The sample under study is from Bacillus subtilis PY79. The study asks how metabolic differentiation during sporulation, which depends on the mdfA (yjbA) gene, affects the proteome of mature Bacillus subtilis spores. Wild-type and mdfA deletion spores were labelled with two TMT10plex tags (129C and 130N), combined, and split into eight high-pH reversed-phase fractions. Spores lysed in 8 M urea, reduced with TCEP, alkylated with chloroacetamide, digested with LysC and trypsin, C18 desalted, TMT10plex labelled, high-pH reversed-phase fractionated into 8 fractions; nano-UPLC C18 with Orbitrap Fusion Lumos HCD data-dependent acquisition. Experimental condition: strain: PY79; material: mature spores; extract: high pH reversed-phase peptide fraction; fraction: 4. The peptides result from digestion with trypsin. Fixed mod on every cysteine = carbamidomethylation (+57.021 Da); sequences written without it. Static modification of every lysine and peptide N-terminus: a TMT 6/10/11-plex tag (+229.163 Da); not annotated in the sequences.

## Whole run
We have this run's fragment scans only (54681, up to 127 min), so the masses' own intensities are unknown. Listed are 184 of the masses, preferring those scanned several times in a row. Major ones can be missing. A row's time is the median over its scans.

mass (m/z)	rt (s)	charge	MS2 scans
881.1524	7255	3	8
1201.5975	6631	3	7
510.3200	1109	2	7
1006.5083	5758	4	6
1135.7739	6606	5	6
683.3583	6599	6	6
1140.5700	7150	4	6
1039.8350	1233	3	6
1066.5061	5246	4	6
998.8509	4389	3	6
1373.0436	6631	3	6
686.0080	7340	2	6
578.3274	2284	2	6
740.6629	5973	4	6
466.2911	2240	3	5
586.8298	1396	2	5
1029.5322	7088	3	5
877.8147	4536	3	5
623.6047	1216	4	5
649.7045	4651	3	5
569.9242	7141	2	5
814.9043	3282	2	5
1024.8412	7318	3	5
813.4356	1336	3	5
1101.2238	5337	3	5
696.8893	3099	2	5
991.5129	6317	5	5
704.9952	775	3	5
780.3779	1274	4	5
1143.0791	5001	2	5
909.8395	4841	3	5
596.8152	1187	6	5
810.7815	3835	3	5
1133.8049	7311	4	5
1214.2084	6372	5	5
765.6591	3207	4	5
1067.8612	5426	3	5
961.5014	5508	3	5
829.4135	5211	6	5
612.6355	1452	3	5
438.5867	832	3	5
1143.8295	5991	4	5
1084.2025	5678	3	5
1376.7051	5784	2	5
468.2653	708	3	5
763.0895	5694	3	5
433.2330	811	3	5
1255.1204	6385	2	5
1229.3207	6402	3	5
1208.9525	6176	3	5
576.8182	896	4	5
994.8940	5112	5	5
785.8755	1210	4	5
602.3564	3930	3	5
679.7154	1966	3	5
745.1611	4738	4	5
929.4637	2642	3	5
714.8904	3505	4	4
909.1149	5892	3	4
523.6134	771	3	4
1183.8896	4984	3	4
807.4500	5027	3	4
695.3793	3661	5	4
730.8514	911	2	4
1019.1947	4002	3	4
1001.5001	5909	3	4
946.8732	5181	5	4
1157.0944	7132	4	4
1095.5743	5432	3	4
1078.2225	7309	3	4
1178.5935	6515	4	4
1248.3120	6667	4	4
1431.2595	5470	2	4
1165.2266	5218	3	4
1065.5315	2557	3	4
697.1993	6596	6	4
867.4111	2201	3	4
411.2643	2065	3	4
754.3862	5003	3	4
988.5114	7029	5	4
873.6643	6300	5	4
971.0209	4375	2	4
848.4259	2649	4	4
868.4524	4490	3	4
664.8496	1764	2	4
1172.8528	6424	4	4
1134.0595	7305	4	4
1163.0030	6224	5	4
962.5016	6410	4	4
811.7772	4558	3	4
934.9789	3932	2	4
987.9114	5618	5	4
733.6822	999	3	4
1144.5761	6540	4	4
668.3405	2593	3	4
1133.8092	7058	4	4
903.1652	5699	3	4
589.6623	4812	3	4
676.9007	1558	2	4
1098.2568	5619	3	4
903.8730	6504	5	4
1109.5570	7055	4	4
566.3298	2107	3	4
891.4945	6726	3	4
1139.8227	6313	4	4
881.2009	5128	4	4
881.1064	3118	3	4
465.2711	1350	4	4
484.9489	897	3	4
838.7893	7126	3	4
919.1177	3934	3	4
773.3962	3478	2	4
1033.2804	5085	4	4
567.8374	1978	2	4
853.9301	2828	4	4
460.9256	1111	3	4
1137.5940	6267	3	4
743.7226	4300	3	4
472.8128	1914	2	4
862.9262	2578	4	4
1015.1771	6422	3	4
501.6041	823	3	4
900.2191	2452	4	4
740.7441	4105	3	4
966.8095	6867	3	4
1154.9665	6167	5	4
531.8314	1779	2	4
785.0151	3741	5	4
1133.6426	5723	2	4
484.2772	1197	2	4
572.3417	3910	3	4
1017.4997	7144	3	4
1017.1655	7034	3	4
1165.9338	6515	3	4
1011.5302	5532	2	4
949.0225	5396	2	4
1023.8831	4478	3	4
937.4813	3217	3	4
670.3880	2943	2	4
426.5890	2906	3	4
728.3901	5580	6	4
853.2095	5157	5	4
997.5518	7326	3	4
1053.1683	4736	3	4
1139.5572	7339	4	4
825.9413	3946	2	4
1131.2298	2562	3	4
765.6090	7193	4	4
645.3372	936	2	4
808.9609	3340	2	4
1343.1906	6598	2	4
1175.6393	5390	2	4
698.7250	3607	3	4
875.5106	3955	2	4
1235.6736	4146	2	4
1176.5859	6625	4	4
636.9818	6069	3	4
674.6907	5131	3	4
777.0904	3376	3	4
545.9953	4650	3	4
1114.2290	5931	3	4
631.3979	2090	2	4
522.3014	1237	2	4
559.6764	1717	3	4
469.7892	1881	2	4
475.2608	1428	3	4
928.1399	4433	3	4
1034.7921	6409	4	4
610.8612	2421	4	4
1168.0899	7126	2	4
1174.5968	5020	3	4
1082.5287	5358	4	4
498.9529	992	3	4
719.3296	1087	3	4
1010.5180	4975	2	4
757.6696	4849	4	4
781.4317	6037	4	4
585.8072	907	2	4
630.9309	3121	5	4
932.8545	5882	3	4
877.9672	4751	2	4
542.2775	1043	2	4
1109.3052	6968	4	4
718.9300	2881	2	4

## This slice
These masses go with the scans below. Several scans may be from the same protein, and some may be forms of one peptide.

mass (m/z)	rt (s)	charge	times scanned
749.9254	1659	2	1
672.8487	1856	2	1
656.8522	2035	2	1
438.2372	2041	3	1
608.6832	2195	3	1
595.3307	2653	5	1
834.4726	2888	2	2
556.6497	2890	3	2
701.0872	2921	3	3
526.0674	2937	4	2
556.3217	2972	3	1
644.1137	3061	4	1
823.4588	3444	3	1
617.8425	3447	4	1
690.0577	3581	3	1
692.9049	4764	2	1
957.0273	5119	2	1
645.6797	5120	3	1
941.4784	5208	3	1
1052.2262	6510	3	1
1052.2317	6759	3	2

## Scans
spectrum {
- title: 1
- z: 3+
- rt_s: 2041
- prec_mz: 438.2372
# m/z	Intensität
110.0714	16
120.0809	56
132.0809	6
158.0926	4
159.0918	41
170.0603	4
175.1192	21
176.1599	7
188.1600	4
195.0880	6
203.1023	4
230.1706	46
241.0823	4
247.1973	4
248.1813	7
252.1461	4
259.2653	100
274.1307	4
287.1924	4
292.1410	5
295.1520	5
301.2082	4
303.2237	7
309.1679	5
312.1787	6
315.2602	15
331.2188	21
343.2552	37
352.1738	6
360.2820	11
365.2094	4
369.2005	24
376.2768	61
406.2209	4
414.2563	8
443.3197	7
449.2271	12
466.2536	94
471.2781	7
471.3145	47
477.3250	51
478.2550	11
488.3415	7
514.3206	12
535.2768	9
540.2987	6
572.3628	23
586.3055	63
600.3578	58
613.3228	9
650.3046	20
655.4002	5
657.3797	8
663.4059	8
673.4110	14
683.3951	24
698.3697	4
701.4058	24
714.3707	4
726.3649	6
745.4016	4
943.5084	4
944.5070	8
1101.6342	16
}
Peptide candidates:
* TM[+15.9949]GDWTK [near certain]
Assignments:
376.28,y1
477.33,y2
663.41,y3
331.22,b1
478.26,b2
535.28,b3
650.30,b4
414.26,b2-CH4SO
471.28,b3-CH4SO
586.31,b4-CH4SO
303.22,a1
159.09,imm W
230.17,cleaved tag
Likely interfering peptide: IQETFPGHR, 3+, precursor 438.58. Ions: y1 175.12, y2 312.18, y3 369.20, y4 466.25, b2 471.31, b3 600.36, y5 613.32, b4 701.41, y6 714.37

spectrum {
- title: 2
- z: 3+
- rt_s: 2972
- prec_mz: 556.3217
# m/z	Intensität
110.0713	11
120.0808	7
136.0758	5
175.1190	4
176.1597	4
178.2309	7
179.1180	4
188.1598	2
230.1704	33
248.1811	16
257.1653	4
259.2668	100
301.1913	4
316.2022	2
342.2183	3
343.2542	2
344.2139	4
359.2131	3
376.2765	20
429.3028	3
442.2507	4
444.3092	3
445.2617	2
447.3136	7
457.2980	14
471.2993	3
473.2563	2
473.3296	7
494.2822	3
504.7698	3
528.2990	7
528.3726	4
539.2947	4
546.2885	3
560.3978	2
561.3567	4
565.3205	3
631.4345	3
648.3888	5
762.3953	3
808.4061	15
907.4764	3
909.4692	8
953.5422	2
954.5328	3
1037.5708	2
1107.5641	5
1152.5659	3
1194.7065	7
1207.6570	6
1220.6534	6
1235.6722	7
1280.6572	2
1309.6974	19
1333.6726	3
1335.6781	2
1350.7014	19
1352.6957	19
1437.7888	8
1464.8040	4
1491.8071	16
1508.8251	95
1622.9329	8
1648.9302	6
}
Peptide candidates:
* TYAQNVISNAK [very likely]
Assignments:
376.28,y1
447.31,y2
561.36,y3
648.39,y4
494.28,b2
565.32,b3
1220.65,b9
429.30,y2-H2O
136.08,imm Y
230.17,cleaved tag

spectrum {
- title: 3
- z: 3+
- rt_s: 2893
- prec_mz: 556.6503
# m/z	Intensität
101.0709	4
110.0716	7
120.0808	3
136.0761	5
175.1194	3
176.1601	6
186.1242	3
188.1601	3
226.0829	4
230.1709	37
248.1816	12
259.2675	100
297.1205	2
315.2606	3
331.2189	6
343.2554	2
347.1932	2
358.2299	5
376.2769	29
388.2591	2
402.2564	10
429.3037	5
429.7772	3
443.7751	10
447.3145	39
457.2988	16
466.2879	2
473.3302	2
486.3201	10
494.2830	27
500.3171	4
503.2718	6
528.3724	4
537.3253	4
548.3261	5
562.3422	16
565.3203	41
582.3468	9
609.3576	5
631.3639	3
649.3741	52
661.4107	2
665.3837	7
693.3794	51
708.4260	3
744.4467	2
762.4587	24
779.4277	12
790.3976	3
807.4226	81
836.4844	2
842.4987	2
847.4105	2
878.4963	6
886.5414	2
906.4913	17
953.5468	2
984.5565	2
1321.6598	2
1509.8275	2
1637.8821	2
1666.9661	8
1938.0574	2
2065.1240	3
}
Compared with scan 2, this peptide measures about 0.99 Da heavier. Recurring here: scan 2's b2, b3, y1 and y2. Moved by the same mass: that scan's y3 to 562.34, y4 to 649.37.
Peptide candidates:
* TYAQNVISN[+0.9840]AK [near certain]
Assignments:
376.28,y1
447.31,y2
562.34,y3
649.37,y4
762.46,y5
331.22,b1
494.28,b2
565.32,b3
693.38,b4
807.42,b5
906.49,b6
429.30,y2-H2O
631.36,y4-H2O
744.45,y5-H2O
790.40,b5-NH3
466.29,a2
537.33,a3
665.38,a4
779.43,a5
878.50,a6
101.07,imm Q
136.08,imm Y
230.17,cleaved tag

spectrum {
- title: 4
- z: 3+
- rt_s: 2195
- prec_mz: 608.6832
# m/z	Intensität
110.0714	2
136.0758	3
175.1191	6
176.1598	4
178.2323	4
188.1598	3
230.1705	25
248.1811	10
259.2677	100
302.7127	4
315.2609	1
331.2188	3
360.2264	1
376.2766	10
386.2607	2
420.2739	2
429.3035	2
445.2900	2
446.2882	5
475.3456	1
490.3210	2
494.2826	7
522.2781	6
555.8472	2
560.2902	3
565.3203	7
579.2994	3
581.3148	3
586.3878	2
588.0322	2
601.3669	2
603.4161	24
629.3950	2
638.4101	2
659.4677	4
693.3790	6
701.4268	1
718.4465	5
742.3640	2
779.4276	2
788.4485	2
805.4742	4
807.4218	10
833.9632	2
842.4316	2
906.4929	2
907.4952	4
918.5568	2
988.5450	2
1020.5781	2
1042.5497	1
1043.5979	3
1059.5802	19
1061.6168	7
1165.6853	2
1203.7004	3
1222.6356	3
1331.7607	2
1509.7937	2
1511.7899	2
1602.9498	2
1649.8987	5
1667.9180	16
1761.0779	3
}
Compared with scan 3, the neutral mass is about 156.10 Da heavier. Shared peaks include scan 3's b1, b2, b3, b4, b5 and b6. Moved by the same mass: scan 3's y2 to 603.42 (y3 here), y3 to 718.45 (y4 here), y4 to 805.47 (y5 here), y5 to 918.56 (y6 here).
Peptide candidates:
* TYAQNVISN[+0.9840]AKR [near certain]
Assignments:
175.12,y1
603.42,y3
718.45,y4
805.47,y5
918.56,y6
331.22,b1
494.28,b2
565.32,b3
693.38,b4
807.42,b5
906.49,b6
586.39,y3-NH3
788.45,y5-NH3
779.43,a5
136.08,imm Y
230.17,cleaved tag

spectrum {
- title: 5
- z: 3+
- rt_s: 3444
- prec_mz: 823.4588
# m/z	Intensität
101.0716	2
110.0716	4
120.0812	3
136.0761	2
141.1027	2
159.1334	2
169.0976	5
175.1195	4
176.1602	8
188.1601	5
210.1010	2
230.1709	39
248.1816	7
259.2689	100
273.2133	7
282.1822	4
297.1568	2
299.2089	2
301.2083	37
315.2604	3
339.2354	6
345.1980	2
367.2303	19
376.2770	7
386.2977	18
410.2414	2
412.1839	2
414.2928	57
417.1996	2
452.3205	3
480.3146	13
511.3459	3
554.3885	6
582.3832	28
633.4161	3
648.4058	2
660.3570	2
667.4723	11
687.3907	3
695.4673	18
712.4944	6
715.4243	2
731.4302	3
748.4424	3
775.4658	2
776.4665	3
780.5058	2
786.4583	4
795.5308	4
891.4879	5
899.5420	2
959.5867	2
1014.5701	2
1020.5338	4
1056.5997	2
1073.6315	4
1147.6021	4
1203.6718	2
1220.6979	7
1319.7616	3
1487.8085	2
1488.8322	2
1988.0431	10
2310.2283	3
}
Peptide candidates:
* HLPAQDEQVFNAIKNER isolated at M+1 [near certain]
Assignments:
175.12,y1
775.47,y4
959.59,y6
1073.63,y7
1220.70,y8
1319.76,y9
1988.04,y15
367.23,b1
480.31,b2
648.41,b4
776.47,b5
891.49,b6
1020.53,b7
1056.60,y7-NH3
1203.67,y8-NH3
339.24,a1
452.32,a2
101.07,imm Q
110.07,imm H
120.08,imm F
230.17,cleaved tag

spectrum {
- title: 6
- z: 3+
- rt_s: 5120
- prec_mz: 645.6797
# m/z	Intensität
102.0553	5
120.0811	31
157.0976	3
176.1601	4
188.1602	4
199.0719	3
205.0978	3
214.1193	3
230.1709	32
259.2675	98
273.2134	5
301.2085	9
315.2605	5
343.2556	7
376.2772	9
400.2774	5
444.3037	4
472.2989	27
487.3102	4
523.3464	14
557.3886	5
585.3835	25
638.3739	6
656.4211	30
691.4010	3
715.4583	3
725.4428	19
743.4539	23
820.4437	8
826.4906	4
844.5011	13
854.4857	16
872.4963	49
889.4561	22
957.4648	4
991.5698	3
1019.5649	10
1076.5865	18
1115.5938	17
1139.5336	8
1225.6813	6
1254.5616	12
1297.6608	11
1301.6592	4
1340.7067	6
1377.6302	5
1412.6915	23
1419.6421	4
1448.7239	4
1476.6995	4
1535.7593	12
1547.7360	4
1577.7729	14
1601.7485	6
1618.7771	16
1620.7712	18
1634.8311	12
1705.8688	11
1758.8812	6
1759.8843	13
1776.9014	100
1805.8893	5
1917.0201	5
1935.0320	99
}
Peptide candidates:
* AVSFGEVLQDDFK with a sodium ion in place of a proton (+21.982 Da); the site is not settled [very likely]
Assignments:
376.28,y1
523.35,y2
638.37,y3
1115.59,y7
1301.66,y9
1448.72,y10
1535.76,y11
1634.83,y12
301.21,b1
400.28,b2
487.31,b3
691.40,b5
820.44,b6
1297.66,b10
1412.69,b11
273.21,a1
1935.03,precursor
102.06,imm E
120.08,imm F
230.17,cleaved tag

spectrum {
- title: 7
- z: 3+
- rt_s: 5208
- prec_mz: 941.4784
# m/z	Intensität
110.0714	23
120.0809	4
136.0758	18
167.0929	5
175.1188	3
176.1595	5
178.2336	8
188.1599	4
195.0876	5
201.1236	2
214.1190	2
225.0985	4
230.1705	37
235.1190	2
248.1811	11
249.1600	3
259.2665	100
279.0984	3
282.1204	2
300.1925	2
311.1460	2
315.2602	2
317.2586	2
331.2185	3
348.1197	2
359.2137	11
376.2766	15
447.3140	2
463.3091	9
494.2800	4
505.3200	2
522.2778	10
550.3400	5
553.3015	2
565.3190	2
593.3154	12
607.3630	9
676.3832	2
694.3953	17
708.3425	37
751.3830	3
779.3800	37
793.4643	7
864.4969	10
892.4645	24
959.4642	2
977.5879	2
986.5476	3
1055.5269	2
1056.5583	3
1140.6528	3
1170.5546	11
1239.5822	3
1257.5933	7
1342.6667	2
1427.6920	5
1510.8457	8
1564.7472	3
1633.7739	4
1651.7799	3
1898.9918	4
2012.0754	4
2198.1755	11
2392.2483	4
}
Peptide candidates: no reliable match

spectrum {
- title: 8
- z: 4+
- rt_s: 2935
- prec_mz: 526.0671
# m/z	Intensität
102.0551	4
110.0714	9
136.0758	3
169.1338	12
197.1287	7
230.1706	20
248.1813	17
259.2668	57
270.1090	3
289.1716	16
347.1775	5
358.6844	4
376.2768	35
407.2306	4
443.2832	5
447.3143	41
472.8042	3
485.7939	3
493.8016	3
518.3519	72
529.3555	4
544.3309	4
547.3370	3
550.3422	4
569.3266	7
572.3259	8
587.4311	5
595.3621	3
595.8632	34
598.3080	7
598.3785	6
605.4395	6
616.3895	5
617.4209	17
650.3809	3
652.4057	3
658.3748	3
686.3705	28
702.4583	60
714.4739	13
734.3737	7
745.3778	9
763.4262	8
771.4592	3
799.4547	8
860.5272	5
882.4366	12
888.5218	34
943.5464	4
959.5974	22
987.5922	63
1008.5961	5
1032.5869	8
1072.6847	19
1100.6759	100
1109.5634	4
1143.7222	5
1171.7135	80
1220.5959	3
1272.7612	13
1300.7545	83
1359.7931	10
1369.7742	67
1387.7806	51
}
Peptide candidates:
* KDGEVLAESPVAAK [near certain]
Assignments:
376.28,y1
447.31,y2
518.35,y3
617.42,y4
714.47,y5
587.43,b1
702.46,b2
888.52,b4
987.59,b5
1100.68,b6
1171.71,b7
1300.75,b8
1387.78,b9
1369.77,b9-H2O
860.53,a4
959.60,a5
1072.68,a6
1143.72,a7
1272.76,a8
1359.79,a9
169.13,internal-PV-CO
197.13,internal-PV
102.06,imm E
230.17,cleaved tag

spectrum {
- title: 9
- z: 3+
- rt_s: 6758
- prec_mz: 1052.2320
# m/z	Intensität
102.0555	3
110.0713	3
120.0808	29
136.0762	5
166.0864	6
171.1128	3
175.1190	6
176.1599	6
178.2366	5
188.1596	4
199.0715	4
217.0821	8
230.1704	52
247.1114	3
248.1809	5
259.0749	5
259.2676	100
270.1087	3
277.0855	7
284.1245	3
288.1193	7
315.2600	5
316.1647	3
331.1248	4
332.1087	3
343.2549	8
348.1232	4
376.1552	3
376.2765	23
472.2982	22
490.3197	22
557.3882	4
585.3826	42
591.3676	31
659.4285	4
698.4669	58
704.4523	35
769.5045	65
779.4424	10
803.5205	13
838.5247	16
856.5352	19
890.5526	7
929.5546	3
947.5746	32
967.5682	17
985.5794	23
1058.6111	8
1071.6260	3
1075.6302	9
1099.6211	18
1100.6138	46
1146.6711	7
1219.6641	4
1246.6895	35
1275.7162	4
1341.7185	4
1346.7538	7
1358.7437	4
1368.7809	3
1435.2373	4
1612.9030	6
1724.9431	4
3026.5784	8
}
Peptide candidates:
* IELIASENFVSEAVM[+15.9949]EAQGSVLTNK isolated at M+1 [near certain]
Assignments:
376.28,y1
490.32,y2
591.37,y3
704.45,y4
803.52,y5
890.55,y6
947.57,y7
1075.63,y8
1146.67,y9
1275.72,y10
343.25,b1
472.30,b2
585.38,b3
698.47,b4
769.50,b5
856.54,b6
985.58,b7
1099.62,b8
1246.69,b9
1058.61,y8-NH3
1358.74,y11-CH4SO
838.52,b6-H2O
967.57,b7-H2O
315.26,a1
557.39,a3
1071.63,a8
171.11,internal-AV
199.07,internal-SE-H2O
217.08,internal-SE
247.11,internal-VM[+15.9949]
259.07,internal-M[+15.9949]E-H2O
270.11,internal-ASE-H2O
277.09,internal-M[+15.9949]E
288.12,internal-ASE
331.12,internal-SEN
348.12,internal-M[+15.9949]EA
376.16,internal-VM[+15.9949]E
102.06,imm E
120.08,imm F
230.17,cleaved tag

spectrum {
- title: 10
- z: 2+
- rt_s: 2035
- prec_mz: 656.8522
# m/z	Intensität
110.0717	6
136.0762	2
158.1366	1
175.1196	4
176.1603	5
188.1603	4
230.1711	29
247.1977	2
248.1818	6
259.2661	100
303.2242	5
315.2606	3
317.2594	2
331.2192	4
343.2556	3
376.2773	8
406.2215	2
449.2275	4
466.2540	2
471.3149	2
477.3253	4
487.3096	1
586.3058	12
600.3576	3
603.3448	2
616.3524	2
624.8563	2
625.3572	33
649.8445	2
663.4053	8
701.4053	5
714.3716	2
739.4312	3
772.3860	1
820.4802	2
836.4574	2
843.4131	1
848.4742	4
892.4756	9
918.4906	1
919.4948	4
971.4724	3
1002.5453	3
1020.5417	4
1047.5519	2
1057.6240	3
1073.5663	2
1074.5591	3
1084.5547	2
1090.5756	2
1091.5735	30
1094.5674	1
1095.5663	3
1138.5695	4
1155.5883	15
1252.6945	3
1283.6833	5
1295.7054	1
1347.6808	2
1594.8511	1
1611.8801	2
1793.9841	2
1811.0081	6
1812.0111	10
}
The same neutral mass as scan 1, in a different charge state and at about the same time. Shared peaks include that scan's b1, y1, y2 and y3.
Peptide candidates:
* TM[+15.9949]GDWTK [very likely]
Assignments:
376.28,y1
477.33,y2
663.41,y3
331.22,b1
918.49,y6-CH4SO
586.31,b4-CH4SO
772.39,b5-CH4SO
303.22,a1
624.86,precursor-CH4SO++
230.17,cleaved tag

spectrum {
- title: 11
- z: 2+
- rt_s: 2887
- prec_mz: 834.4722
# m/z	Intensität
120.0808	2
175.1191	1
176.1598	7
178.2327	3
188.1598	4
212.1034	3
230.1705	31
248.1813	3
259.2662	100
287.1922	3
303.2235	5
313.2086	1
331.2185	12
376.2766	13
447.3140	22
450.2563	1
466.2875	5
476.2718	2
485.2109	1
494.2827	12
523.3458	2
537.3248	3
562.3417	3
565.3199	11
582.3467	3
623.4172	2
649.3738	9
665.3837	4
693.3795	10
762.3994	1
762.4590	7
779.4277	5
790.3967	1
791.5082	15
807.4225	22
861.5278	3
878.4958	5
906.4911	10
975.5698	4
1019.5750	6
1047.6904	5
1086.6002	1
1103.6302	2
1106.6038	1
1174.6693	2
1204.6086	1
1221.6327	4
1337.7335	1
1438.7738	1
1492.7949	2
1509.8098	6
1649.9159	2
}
The same neutral mass as scan 3, in a different charge state and at about the same time. Recurring here: that scan's b4, b5, b6, y1, y2, y3, y4 and y5.
Peptide candidates:
* TYAQNVISN[+0.9840]AK [near certain]
Assignments:
376.28,y1
447.31,y2
562.34,y3
649.37,y4
762.46,y5
861.53,y6
975.57,y7
1103.63,y8
1174.67,y9
1337.73,y10
331.22,b1
494.28,b2
565.32,b3
693.38,b4
807.42,b5
906.49,b6
1019.58,b7
1106.60,b8
1221.63,b9
1086.60,y8-NH3
476.27,b2-H2O
790.40,b5-NH3
1204.61,b9-NH3
303.22,a1
466.29,a2
537.32,a3
665.38,a4
779.43,a5
878.50,a6
230.17,cleaved tag

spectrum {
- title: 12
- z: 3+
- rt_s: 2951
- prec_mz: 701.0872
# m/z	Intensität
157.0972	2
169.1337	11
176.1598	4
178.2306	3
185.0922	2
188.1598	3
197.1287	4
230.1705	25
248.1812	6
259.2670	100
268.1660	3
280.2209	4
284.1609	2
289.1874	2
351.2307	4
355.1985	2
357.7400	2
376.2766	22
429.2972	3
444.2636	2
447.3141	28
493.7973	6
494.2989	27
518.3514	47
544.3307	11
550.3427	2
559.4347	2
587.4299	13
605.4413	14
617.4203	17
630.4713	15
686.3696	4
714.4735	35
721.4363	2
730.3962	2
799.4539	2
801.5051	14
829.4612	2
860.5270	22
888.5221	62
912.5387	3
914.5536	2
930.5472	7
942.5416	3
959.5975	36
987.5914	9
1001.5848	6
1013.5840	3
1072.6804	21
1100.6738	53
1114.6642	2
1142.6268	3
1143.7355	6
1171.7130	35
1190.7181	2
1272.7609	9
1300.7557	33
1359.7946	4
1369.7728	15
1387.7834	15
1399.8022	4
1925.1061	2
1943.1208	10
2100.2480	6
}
Same neutral mass as scan 8, in a different charge state and at about the same time. The peaks in common include that scan's b7, b8, b9, y1, y2, y3, y4 and y5.
Peptide candidates:
* KDGEVLAESPVAAK [near certain]
Assignments:
376.28,y1
447.31,y2
518.35,y3
617.42,y4
714.47,y5
357.74,y5++
801.51,y6
930.55,y7
1001.58,y8
1114.66,y9
1399.80,y12
587.43,b1
888.52,b4
987.59,b5
494.30,b5++
1100.67,b6
1171.71,b7
1300.76,b8
1387.78,b9
912.54,y7-H2O
1369.77,b9-H2O
559.43,a1
860.53,a4
959.60,a5
1072.68,a6
1272.76,a8
1359.79,a9
157.10,internal-SP-CO
169.13,internal-PV-CO
185.09,internal-SP
197.13,internal-PV
268.17,internal-PVA
284.16,internal-SPV
355.20,internal-SPVA
230.17,cleaved tag

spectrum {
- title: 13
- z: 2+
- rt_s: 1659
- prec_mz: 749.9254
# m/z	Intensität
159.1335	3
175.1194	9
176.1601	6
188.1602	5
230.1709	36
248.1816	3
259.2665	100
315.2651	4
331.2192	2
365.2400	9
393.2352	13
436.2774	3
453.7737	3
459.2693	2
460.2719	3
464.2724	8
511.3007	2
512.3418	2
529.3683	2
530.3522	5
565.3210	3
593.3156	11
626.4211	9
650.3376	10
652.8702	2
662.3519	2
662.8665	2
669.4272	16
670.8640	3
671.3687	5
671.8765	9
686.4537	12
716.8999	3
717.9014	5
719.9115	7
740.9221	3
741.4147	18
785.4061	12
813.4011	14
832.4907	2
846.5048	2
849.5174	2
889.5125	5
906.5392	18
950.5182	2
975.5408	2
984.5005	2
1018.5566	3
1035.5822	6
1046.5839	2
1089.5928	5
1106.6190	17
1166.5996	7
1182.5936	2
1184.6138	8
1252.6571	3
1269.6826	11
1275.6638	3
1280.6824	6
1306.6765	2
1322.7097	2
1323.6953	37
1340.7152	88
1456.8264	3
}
Peptide candidates:
* YAEGYPGKR [near certain]
Assignments:
175.12,y1
686.45,y4
849.52,y5
906.54,y6
453.77,y6++
1035.58,y7
1106.62,y8
393.24,b1
464.27,b2
593.32,b3
650.34,b4
813.40,b5
662.87,b8++
669.43,y4-NH3
832.49,y5-NH3
889.51,y6-NH3
1018.56,y7-NH3
1089.59,y8-NH3
365.24,a1
436.28,a2
565.32,a3
785.41,a5
740.92,precursor-H2O++
741.41,precursor-NH3++
512.34,internal-PGK
230.17,cleaved tag

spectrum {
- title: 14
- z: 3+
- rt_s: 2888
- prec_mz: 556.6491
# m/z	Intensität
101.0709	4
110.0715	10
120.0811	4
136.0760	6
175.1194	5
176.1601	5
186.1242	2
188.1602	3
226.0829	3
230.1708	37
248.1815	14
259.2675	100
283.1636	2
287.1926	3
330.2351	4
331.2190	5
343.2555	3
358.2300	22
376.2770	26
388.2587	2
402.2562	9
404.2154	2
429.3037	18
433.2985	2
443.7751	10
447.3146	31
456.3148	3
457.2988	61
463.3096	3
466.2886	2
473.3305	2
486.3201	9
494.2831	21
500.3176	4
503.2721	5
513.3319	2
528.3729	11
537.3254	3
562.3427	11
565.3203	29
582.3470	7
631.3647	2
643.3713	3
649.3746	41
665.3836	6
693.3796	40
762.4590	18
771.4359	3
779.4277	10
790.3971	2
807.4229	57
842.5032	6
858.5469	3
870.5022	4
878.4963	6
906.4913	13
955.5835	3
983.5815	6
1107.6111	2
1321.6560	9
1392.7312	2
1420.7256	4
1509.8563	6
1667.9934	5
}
The same precursor as scan 3 and at about the same time. The peaks in common include scan 3's b4, b5, b6, y1, y2, y3, y4 and y5.
Peptide candidates:
* TYAQNVISN[+0.9840]AK [near certain]
Assignments:
376.28,y1
447.31,y2
562.34,y3
649.37,y4
762.46,y5
331.22,b1
494.28,b2
565.32,b3
693.38,b4
807.42,b5
906.49,b6
429.30,y2-H2O
631.36,y4-H2O
790.40,b5-NH3
466.29,a2
537.33,a3
665.38,a4
779.43,a5
878.50,a6
101.07,imm Q
136.08,imm Y
230.17,cleaved tag

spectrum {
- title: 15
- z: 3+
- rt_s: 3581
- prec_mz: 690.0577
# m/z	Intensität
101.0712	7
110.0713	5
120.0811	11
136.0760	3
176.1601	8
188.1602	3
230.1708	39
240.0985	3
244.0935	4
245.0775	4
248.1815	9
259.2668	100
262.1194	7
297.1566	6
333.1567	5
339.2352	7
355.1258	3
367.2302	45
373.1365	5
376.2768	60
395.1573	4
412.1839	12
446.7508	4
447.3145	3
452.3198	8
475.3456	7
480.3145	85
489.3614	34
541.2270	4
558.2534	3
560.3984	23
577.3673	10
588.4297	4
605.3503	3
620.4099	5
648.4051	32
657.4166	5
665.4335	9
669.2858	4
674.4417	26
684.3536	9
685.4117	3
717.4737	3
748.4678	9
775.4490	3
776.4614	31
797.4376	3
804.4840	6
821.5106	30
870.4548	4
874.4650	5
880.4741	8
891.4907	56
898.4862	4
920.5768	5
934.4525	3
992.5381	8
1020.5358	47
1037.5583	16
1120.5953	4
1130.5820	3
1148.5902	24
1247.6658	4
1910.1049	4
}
Peptide candidates:
* HLPAQDEQVFNAIK [near certain]
Assignments:
376.28,y1
489.36,y2
560.40,y3
674.44,y4
821.51,y5
920.58,y6
367.23,b1
480.31,b2
577.37,b3
648.41,b4
776.46,b5
891.49,b6
1020.54,b7
1148.59,b8
1247.67,b9
657.42,y4-NH3
804.48,y5-NH3
874.47,b6-NH3
1130.58,b8-H2O
339.24,a1
452.32,a2
620.41,a4
748.47,a5
992.54,a7
1120.60,a8
244.09,internal-QD
245.08,internal-DE
262.12,internal-FN
297.16,internal-PAQ
333.16,internal-FNA
355.13,internal-QDE-H2O
373.14,internal-QDE
412.18,internal-PAQD
541.23,internal-PAQDE
669.29,internal-PAQDEQ
101.07,imm Q
110.07,imm H
120.08,imm F
230.17,cleaved tag

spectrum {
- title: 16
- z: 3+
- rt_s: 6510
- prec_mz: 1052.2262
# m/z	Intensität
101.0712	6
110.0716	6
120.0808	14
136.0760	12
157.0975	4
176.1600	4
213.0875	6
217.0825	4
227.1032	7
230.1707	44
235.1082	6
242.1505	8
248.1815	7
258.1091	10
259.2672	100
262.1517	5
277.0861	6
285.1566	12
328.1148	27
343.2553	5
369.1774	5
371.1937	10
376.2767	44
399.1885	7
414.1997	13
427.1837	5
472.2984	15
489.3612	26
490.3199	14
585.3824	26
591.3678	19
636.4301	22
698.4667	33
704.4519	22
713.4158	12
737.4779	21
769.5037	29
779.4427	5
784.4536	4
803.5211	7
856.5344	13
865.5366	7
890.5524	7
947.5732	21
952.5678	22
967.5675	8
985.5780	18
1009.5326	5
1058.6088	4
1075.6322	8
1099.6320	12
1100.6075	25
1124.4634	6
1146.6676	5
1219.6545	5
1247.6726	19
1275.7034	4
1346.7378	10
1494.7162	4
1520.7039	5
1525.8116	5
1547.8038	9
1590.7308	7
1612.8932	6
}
Peptide candidates:
* IELIASEN[+0.9840]FVSEAVM[+15.9949]EAQGSVLTNK [near certain]
Assignments:
376.28,y1
490.32,y2
591.37,y3
704.45,y4
803.52,y5
890.55,y6
947.57,y7
1075.63,y8
1146.67,y9
1275.70,y10
343.26,b1
472.30,b2
585.38,b3
698.47,b4
769.50,b5
856.53,b6
985.58,b7
1100.61,b8
1247.67,b9
1346.74,b10
1058.61,y8-NH3
967.57,b7-H2O
217.08,internal-SE
277.09,internal-M[+15.9949]E
101.07,imm Q
120.08,imm F
230.17,cleaved tag

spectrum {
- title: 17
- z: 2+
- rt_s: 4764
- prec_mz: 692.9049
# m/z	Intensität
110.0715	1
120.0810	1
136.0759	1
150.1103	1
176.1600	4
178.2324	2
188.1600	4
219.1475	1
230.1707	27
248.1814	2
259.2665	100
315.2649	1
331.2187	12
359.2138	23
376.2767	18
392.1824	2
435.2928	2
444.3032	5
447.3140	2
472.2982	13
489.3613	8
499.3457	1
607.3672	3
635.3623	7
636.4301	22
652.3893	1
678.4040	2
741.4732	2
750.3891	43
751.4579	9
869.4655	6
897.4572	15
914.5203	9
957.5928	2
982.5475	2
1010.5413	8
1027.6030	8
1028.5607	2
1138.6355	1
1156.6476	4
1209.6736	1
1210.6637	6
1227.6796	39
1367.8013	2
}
Peptide candidates: unassigned

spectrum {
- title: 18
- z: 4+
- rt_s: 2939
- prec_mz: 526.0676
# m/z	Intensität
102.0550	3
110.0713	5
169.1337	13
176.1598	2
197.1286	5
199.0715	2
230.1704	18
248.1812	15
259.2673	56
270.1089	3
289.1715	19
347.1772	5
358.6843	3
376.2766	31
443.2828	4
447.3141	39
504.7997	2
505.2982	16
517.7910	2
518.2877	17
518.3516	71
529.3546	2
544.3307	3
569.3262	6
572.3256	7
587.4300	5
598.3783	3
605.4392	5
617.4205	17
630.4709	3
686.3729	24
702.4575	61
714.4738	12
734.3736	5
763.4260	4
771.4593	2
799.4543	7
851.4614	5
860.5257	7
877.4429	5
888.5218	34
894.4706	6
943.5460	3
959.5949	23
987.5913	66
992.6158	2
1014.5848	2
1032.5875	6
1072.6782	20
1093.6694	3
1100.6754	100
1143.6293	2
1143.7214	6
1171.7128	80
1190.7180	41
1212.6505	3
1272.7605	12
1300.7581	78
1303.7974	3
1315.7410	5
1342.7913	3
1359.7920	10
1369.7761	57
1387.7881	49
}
Same neutral mass as scan 12, in a different charge state and at about the same time. Recurring here: that scan's b7, b8, b9, y1, y2, y3, y4 and y5.
Peptide candidates:
* KDGEVLAESPVAAK [near certain]
Assignments:
376.28,y1
447.31,y2
518.35,y3
617.42,y4
714.47,y5
1342.79,y11
587.43,b1
702.46,b2
888.52,b4
987.59,b5
1100.68,b6
1171.71,b7
1300.76,b8
1387.79,b9
1369.78,b9-H2O
860.53,a4
959.59,a5
1072.68,a6
1143.72,a7
1272.76,a8
1359.79,a9
169.13,internal-PV-CO
197.13,internal-PV
102.06,imm E
230.17,cleaved tag

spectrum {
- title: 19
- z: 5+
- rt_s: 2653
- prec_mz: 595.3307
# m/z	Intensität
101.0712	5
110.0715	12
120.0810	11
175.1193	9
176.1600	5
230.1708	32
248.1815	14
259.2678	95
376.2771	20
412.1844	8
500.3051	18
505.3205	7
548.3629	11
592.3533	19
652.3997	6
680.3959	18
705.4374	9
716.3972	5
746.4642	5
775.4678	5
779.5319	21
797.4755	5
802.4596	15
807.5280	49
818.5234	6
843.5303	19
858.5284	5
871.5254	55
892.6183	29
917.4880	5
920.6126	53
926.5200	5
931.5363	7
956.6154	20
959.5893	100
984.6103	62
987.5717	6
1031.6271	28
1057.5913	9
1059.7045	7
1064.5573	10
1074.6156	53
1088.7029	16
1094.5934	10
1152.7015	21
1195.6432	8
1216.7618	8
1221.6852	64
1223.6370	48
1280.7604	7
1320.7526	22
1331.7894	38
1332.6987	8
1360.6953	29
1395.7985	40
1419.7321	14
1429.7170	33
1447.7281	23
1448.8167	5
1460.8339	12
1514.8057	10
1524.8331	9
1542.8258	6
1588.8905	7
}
Peptide candidates:
* M[+15.9949]KHLPAQDEQVFN[+0.9840]AIKNER [near certain]
Assignments:
175.12,y1
775.47,y4
959.59,y6
1074.62,y7
1221.69,y8
1320.75,y9
1448.82,y10
871.53,b3
984.61,b4
1152.70,b6
1280.76,b7
1395.80,b8
1524.83,b9
1057.59,y7-NH3
716.40,y10-NH3++
807.53,b3-CH4SO
920.61,b4-CH4SO
1088.70,b6-CH4SO
1216.76,b7-CH4SO
1331.79,b8-CH4SO
1460.83,b9-CH4SO
1588.89,b10-CH4SO
843.53,a3
956.62,a4
412.18,internal-PAQD
101.07,imm Q
110.07,imm H
120.08,imm F
230.17,cleaved tag

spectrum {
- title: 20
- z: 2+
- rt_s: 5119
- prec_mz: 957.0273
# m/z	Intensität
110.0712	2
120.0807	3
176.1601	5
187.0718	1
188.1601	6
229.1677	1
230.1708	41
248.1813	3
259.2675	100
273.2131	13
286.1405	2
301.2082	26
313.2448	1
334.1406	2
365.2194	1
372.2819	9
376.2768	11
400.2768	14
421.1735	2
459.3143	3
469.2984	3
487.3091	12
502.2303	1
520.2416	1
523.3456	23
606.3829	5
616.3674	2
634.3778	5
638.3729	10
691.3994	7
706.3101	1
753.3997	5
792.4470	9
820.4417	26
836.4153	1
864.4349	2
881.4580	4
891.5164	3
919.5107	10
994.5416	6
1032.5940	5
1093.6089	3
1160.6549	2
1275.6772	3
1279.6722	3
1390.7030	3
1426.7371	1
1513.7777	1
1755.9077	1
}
Relative to scan 6, this peptide measures about 21.98 Da lighter. Recurring here: that scan's b1, b2, b3, b5, b6, y1, y2 and y3. Shifted by that mass: scan 6's b10 to 1275.68, b11 to 1390.70, y7 to 1093.61, y9 to 1279.67, y10 to 1426.74.
Peptide candidates:
* AVSFGEVLQDDFK [near certain]
Assignments:
376.28,y1
523.35,y2
638.37,y3
753.40,y4
881.46,y5
994.54,y6
1093.61,y7
1279.67,y9
1426.74,y10
1513.78,y11
301.21,b1
400.28,b2
487.31,b3
634.38,b4
691.40,b5
820.44,b6
919.51,b7
1032.59,b8
1160.65,b9
1275.68,b10
1390.70,b11
864.43,y5-NH3
469.30,b3-H2O
616.37,b4-H2O
273.21,a1
372.28,a2
459.31,a3
606.38,a4
792.45,a6
891.52,a7
187.07,internal-GE
286.14,internal-GEV
334.14,internal-FGE
421.17,internal-SFGE
120.08,imm F
230.17,cleaved tag

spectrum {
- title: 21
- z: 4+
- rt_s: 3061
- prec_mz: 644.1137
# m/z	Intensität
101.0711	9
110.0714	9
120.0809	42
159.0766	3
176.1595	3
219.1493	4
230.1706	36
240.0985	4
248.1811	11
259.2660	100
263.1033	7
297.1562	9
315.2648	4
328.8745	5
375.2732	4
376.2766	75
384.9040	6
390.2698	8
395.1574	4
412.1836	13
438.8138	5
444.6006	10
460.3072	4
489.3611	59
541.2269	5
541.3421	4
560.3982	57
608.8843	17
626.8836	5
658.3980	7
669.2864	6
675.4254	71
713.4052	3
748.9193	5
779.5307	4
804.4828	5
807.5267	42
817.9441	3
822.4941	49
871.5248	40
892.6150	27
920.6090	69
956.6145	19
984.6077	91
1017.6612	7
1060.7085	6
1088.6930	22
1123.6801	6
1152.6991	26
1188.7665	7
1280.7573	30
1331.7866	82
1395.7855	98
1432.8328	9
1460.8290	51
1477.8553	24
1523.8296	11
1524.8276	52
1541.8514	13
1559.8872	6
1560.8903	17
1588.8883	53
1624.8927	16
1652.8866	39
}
Against scan 19, this peptide measures about 399.19 Da lighter. Recurring here: that scan's b3, b4, b6, b7, b8 and b9. Moved by the same mass: scan 19's y4 to 376.28 (y1 here), y6 to 560.40 (y3 here), y7 to 675.43 (y4 here), y8 to 822.49 (y5 here).
Peptide candidates:
* M[+15.9949]KHLPAQDEQVFN[+0.9840]AIK [very likely]
Assignments:
376.28,y1
489.36,y2
560.40,y3
675.43,y4
822.49,y5
871.52,b3
984.61,b4
328.87,b4+++
1152.70,b6
384.90,b6+++
1280.76,b7
1395.79,b8
1524.83,b9
1652.89,b10
658.40,y4-NH3
807.53,b3-CH4SO
920.61,b4-CH4SO
1017.66,b5-CH4SO
1331.79,b8-CH4SO
1460.83,b9-CH4SO
1588.89,b10-CH4SO
817.94,b10-H2O++
956.61,a4
1624.89,a10
263.10,internal-FN[+0.9840]
297.16,internal-PAQ
412.18,internal-PAQD
541.23,internal-PAQDE
669.29,internal-PAQDEQ
101.07,imm Q
110.07,imm H
120.08,imm F
230.17,cleaved tag

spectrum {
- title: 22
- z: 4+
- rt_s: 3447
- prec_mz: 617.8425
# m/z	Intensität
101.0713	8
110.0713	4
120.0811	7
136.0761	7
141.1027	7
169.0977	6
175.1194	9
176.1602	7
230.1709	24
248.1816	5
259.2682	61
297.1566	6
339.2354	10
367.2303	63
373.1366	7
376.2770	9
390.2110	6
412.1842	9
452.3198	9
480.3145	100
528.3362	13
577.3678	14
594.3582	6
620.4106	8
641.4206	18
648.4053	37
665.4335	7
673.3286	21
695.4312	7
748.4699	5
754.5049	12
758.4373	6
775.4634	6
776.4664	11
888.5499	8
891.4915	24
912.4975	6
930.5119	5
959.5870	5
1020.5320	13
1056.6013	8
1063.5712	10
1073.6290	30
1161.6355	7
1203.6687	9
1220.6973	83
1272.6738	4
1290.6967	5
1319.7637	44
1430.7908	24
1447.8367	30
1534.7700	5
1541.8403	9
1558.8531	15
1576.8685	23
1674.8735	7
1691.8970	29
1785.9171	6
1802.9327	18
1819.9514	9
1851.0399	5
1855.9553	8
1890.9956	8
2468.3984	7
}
Peptide candidates:
* HLPAQDEQVFNAIKNER isolated at M+1 [near certain]
Assignments:
175.12,y1
775.46,y4
888.55,y5
959.59,y6
1073.63,y7
1220.70,y8
1319.76,y9
1447.84,y10
1576.87,y11
1691.90,y12
1819.95,y13
1891.00,y14
367.23,b1
480.31,b2
577.37,b3
648.41,b4
776.47,b5
891.49,b6
1020.53,b7
1056.60,y7-NH3
1203.67,y8-NH3
1430.79,y10-NH3
1558.85,y11-H2O
1802.93,y13-NH3
1674.87,b13-H2O
339.24,a1
452.32,a2
620.41,a4
748.47,a5
141.10,internal-PA-CO
169.10,internal-PA
297.16,internal-PAQ
373.14,internal-QDE
412.18,internal-PAQD
101.07,imm Q
110.07,imm H
120.08,imm F
230.17,cleaved tag

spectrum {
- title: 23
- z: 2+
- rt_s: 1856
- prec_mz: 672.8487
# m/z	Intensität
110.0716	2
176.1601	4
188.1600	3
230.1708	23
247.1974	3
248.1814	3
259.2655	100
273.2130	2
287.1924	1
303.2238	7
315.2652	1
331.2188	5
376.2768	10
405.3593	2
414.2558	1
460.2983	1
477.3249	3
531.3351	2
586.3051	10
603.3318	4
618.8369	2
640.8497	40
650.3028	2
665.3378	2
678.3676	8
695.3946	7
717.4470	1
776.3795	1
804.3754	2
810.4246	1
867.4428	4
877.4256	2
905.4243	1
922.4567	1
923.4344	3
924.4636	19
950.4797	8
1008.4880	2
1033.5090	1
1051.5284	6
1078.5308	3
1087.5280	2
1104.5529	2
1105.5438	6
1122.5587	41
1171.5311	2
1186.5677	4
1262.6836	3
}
Peptide candidates:
* TM[+15.9949]GDW[+31.9898]TK [toss-up]
Assignments:
376.28,y1
477.32,y2
695.39,y3
810.42,y4
867.44,y5
331.22,b1
650.30,b4
460.30,y2-NH3
678.37,y3-NH3
950.48,y6-CH4SO
414.26,b2-CH4SO
586.31,b4-CH4SO
804.38,b5-CH4SO
905.42,b6-CH4SO
303.22,a1
640.85,precursor-CH4SO++
230.17,cleaved tag

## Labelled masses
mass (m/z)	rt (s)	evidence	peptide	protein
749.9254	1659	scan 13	YAEGYPGKR	glyA
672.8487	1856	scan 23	TM[+15.9949]GDW[+31.9898]TK (only a guess)	dacF, if the peptide is right
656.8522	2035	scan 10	TM[+15.9949]GDWTK	dacF
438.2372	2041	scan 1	TM[+15.9949]GDWTK	dacF
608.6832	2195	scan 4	TYAQNVISN[+0.9840]AKR	glyA
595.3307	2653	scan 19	M[+15.9949]KHLPAQDEQVFN[+0.9840]AIKNER	glyA
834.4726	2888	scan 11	TYAQNVISN[+0.9840]AK	glyA
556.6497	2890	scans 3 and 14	TYAQNVISN[+0.9840]AK	glyA
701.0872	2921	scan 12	KDGEVLAESPVAAK	dacF
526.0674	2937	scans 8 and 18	KDGEVLAESPVAAK	dacF
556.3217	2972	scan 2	TYAQNVISNAK	glyA
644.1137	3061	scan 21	M[+15.9949]KHLPAQDEQVFN[+0.9840]AIK	glyA
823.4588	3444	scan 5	HLPAQDEQVFNAIKNER isolated at M+1	glyA
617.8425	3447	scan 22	HLPAQDEQVFNAIKNER isolated at M+1	glyA
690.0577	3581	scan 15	HLPAQDEQVFNAIK	glyA
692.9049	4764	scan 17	unknown	-
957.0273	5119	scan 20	AVSFGEVLQDDFK	glyA
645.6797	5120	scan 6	AVSFGEVLQDDFK and a sodium ion in place of a proton (+21.982 Da), position not fixed by the fragments	glyA
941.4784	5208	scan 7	unknown	-
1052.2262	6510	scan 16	IELIASEN[+0.9840]FVSEAVM[+15.9949]EAQGSVLTNK	glyA
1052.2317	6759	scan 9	IELIASENFVSEAVM[+15.9949]EAQGSVLTNK isolated at M+1	glyA

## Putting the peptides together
- Scans 1, 8, 10, 12 and 18: 2 peptides of D-alanyl-D-alanine carboxypeptidase DacF (dacF, P38422). These scans cover residues 353-366 and 381-387 of its 389 residues. Scan 23 may belong here too.
- Scans 2, 3, 4, 5, 6, 9, 11, 13, 14, 15, 16, 19, 20, 21 and 22: 9 peptides of Serine hydroxymethyltransferase (glyA, P39148). These scans cover residues 1-19, 26-59 and 267-291 of its 415 residues.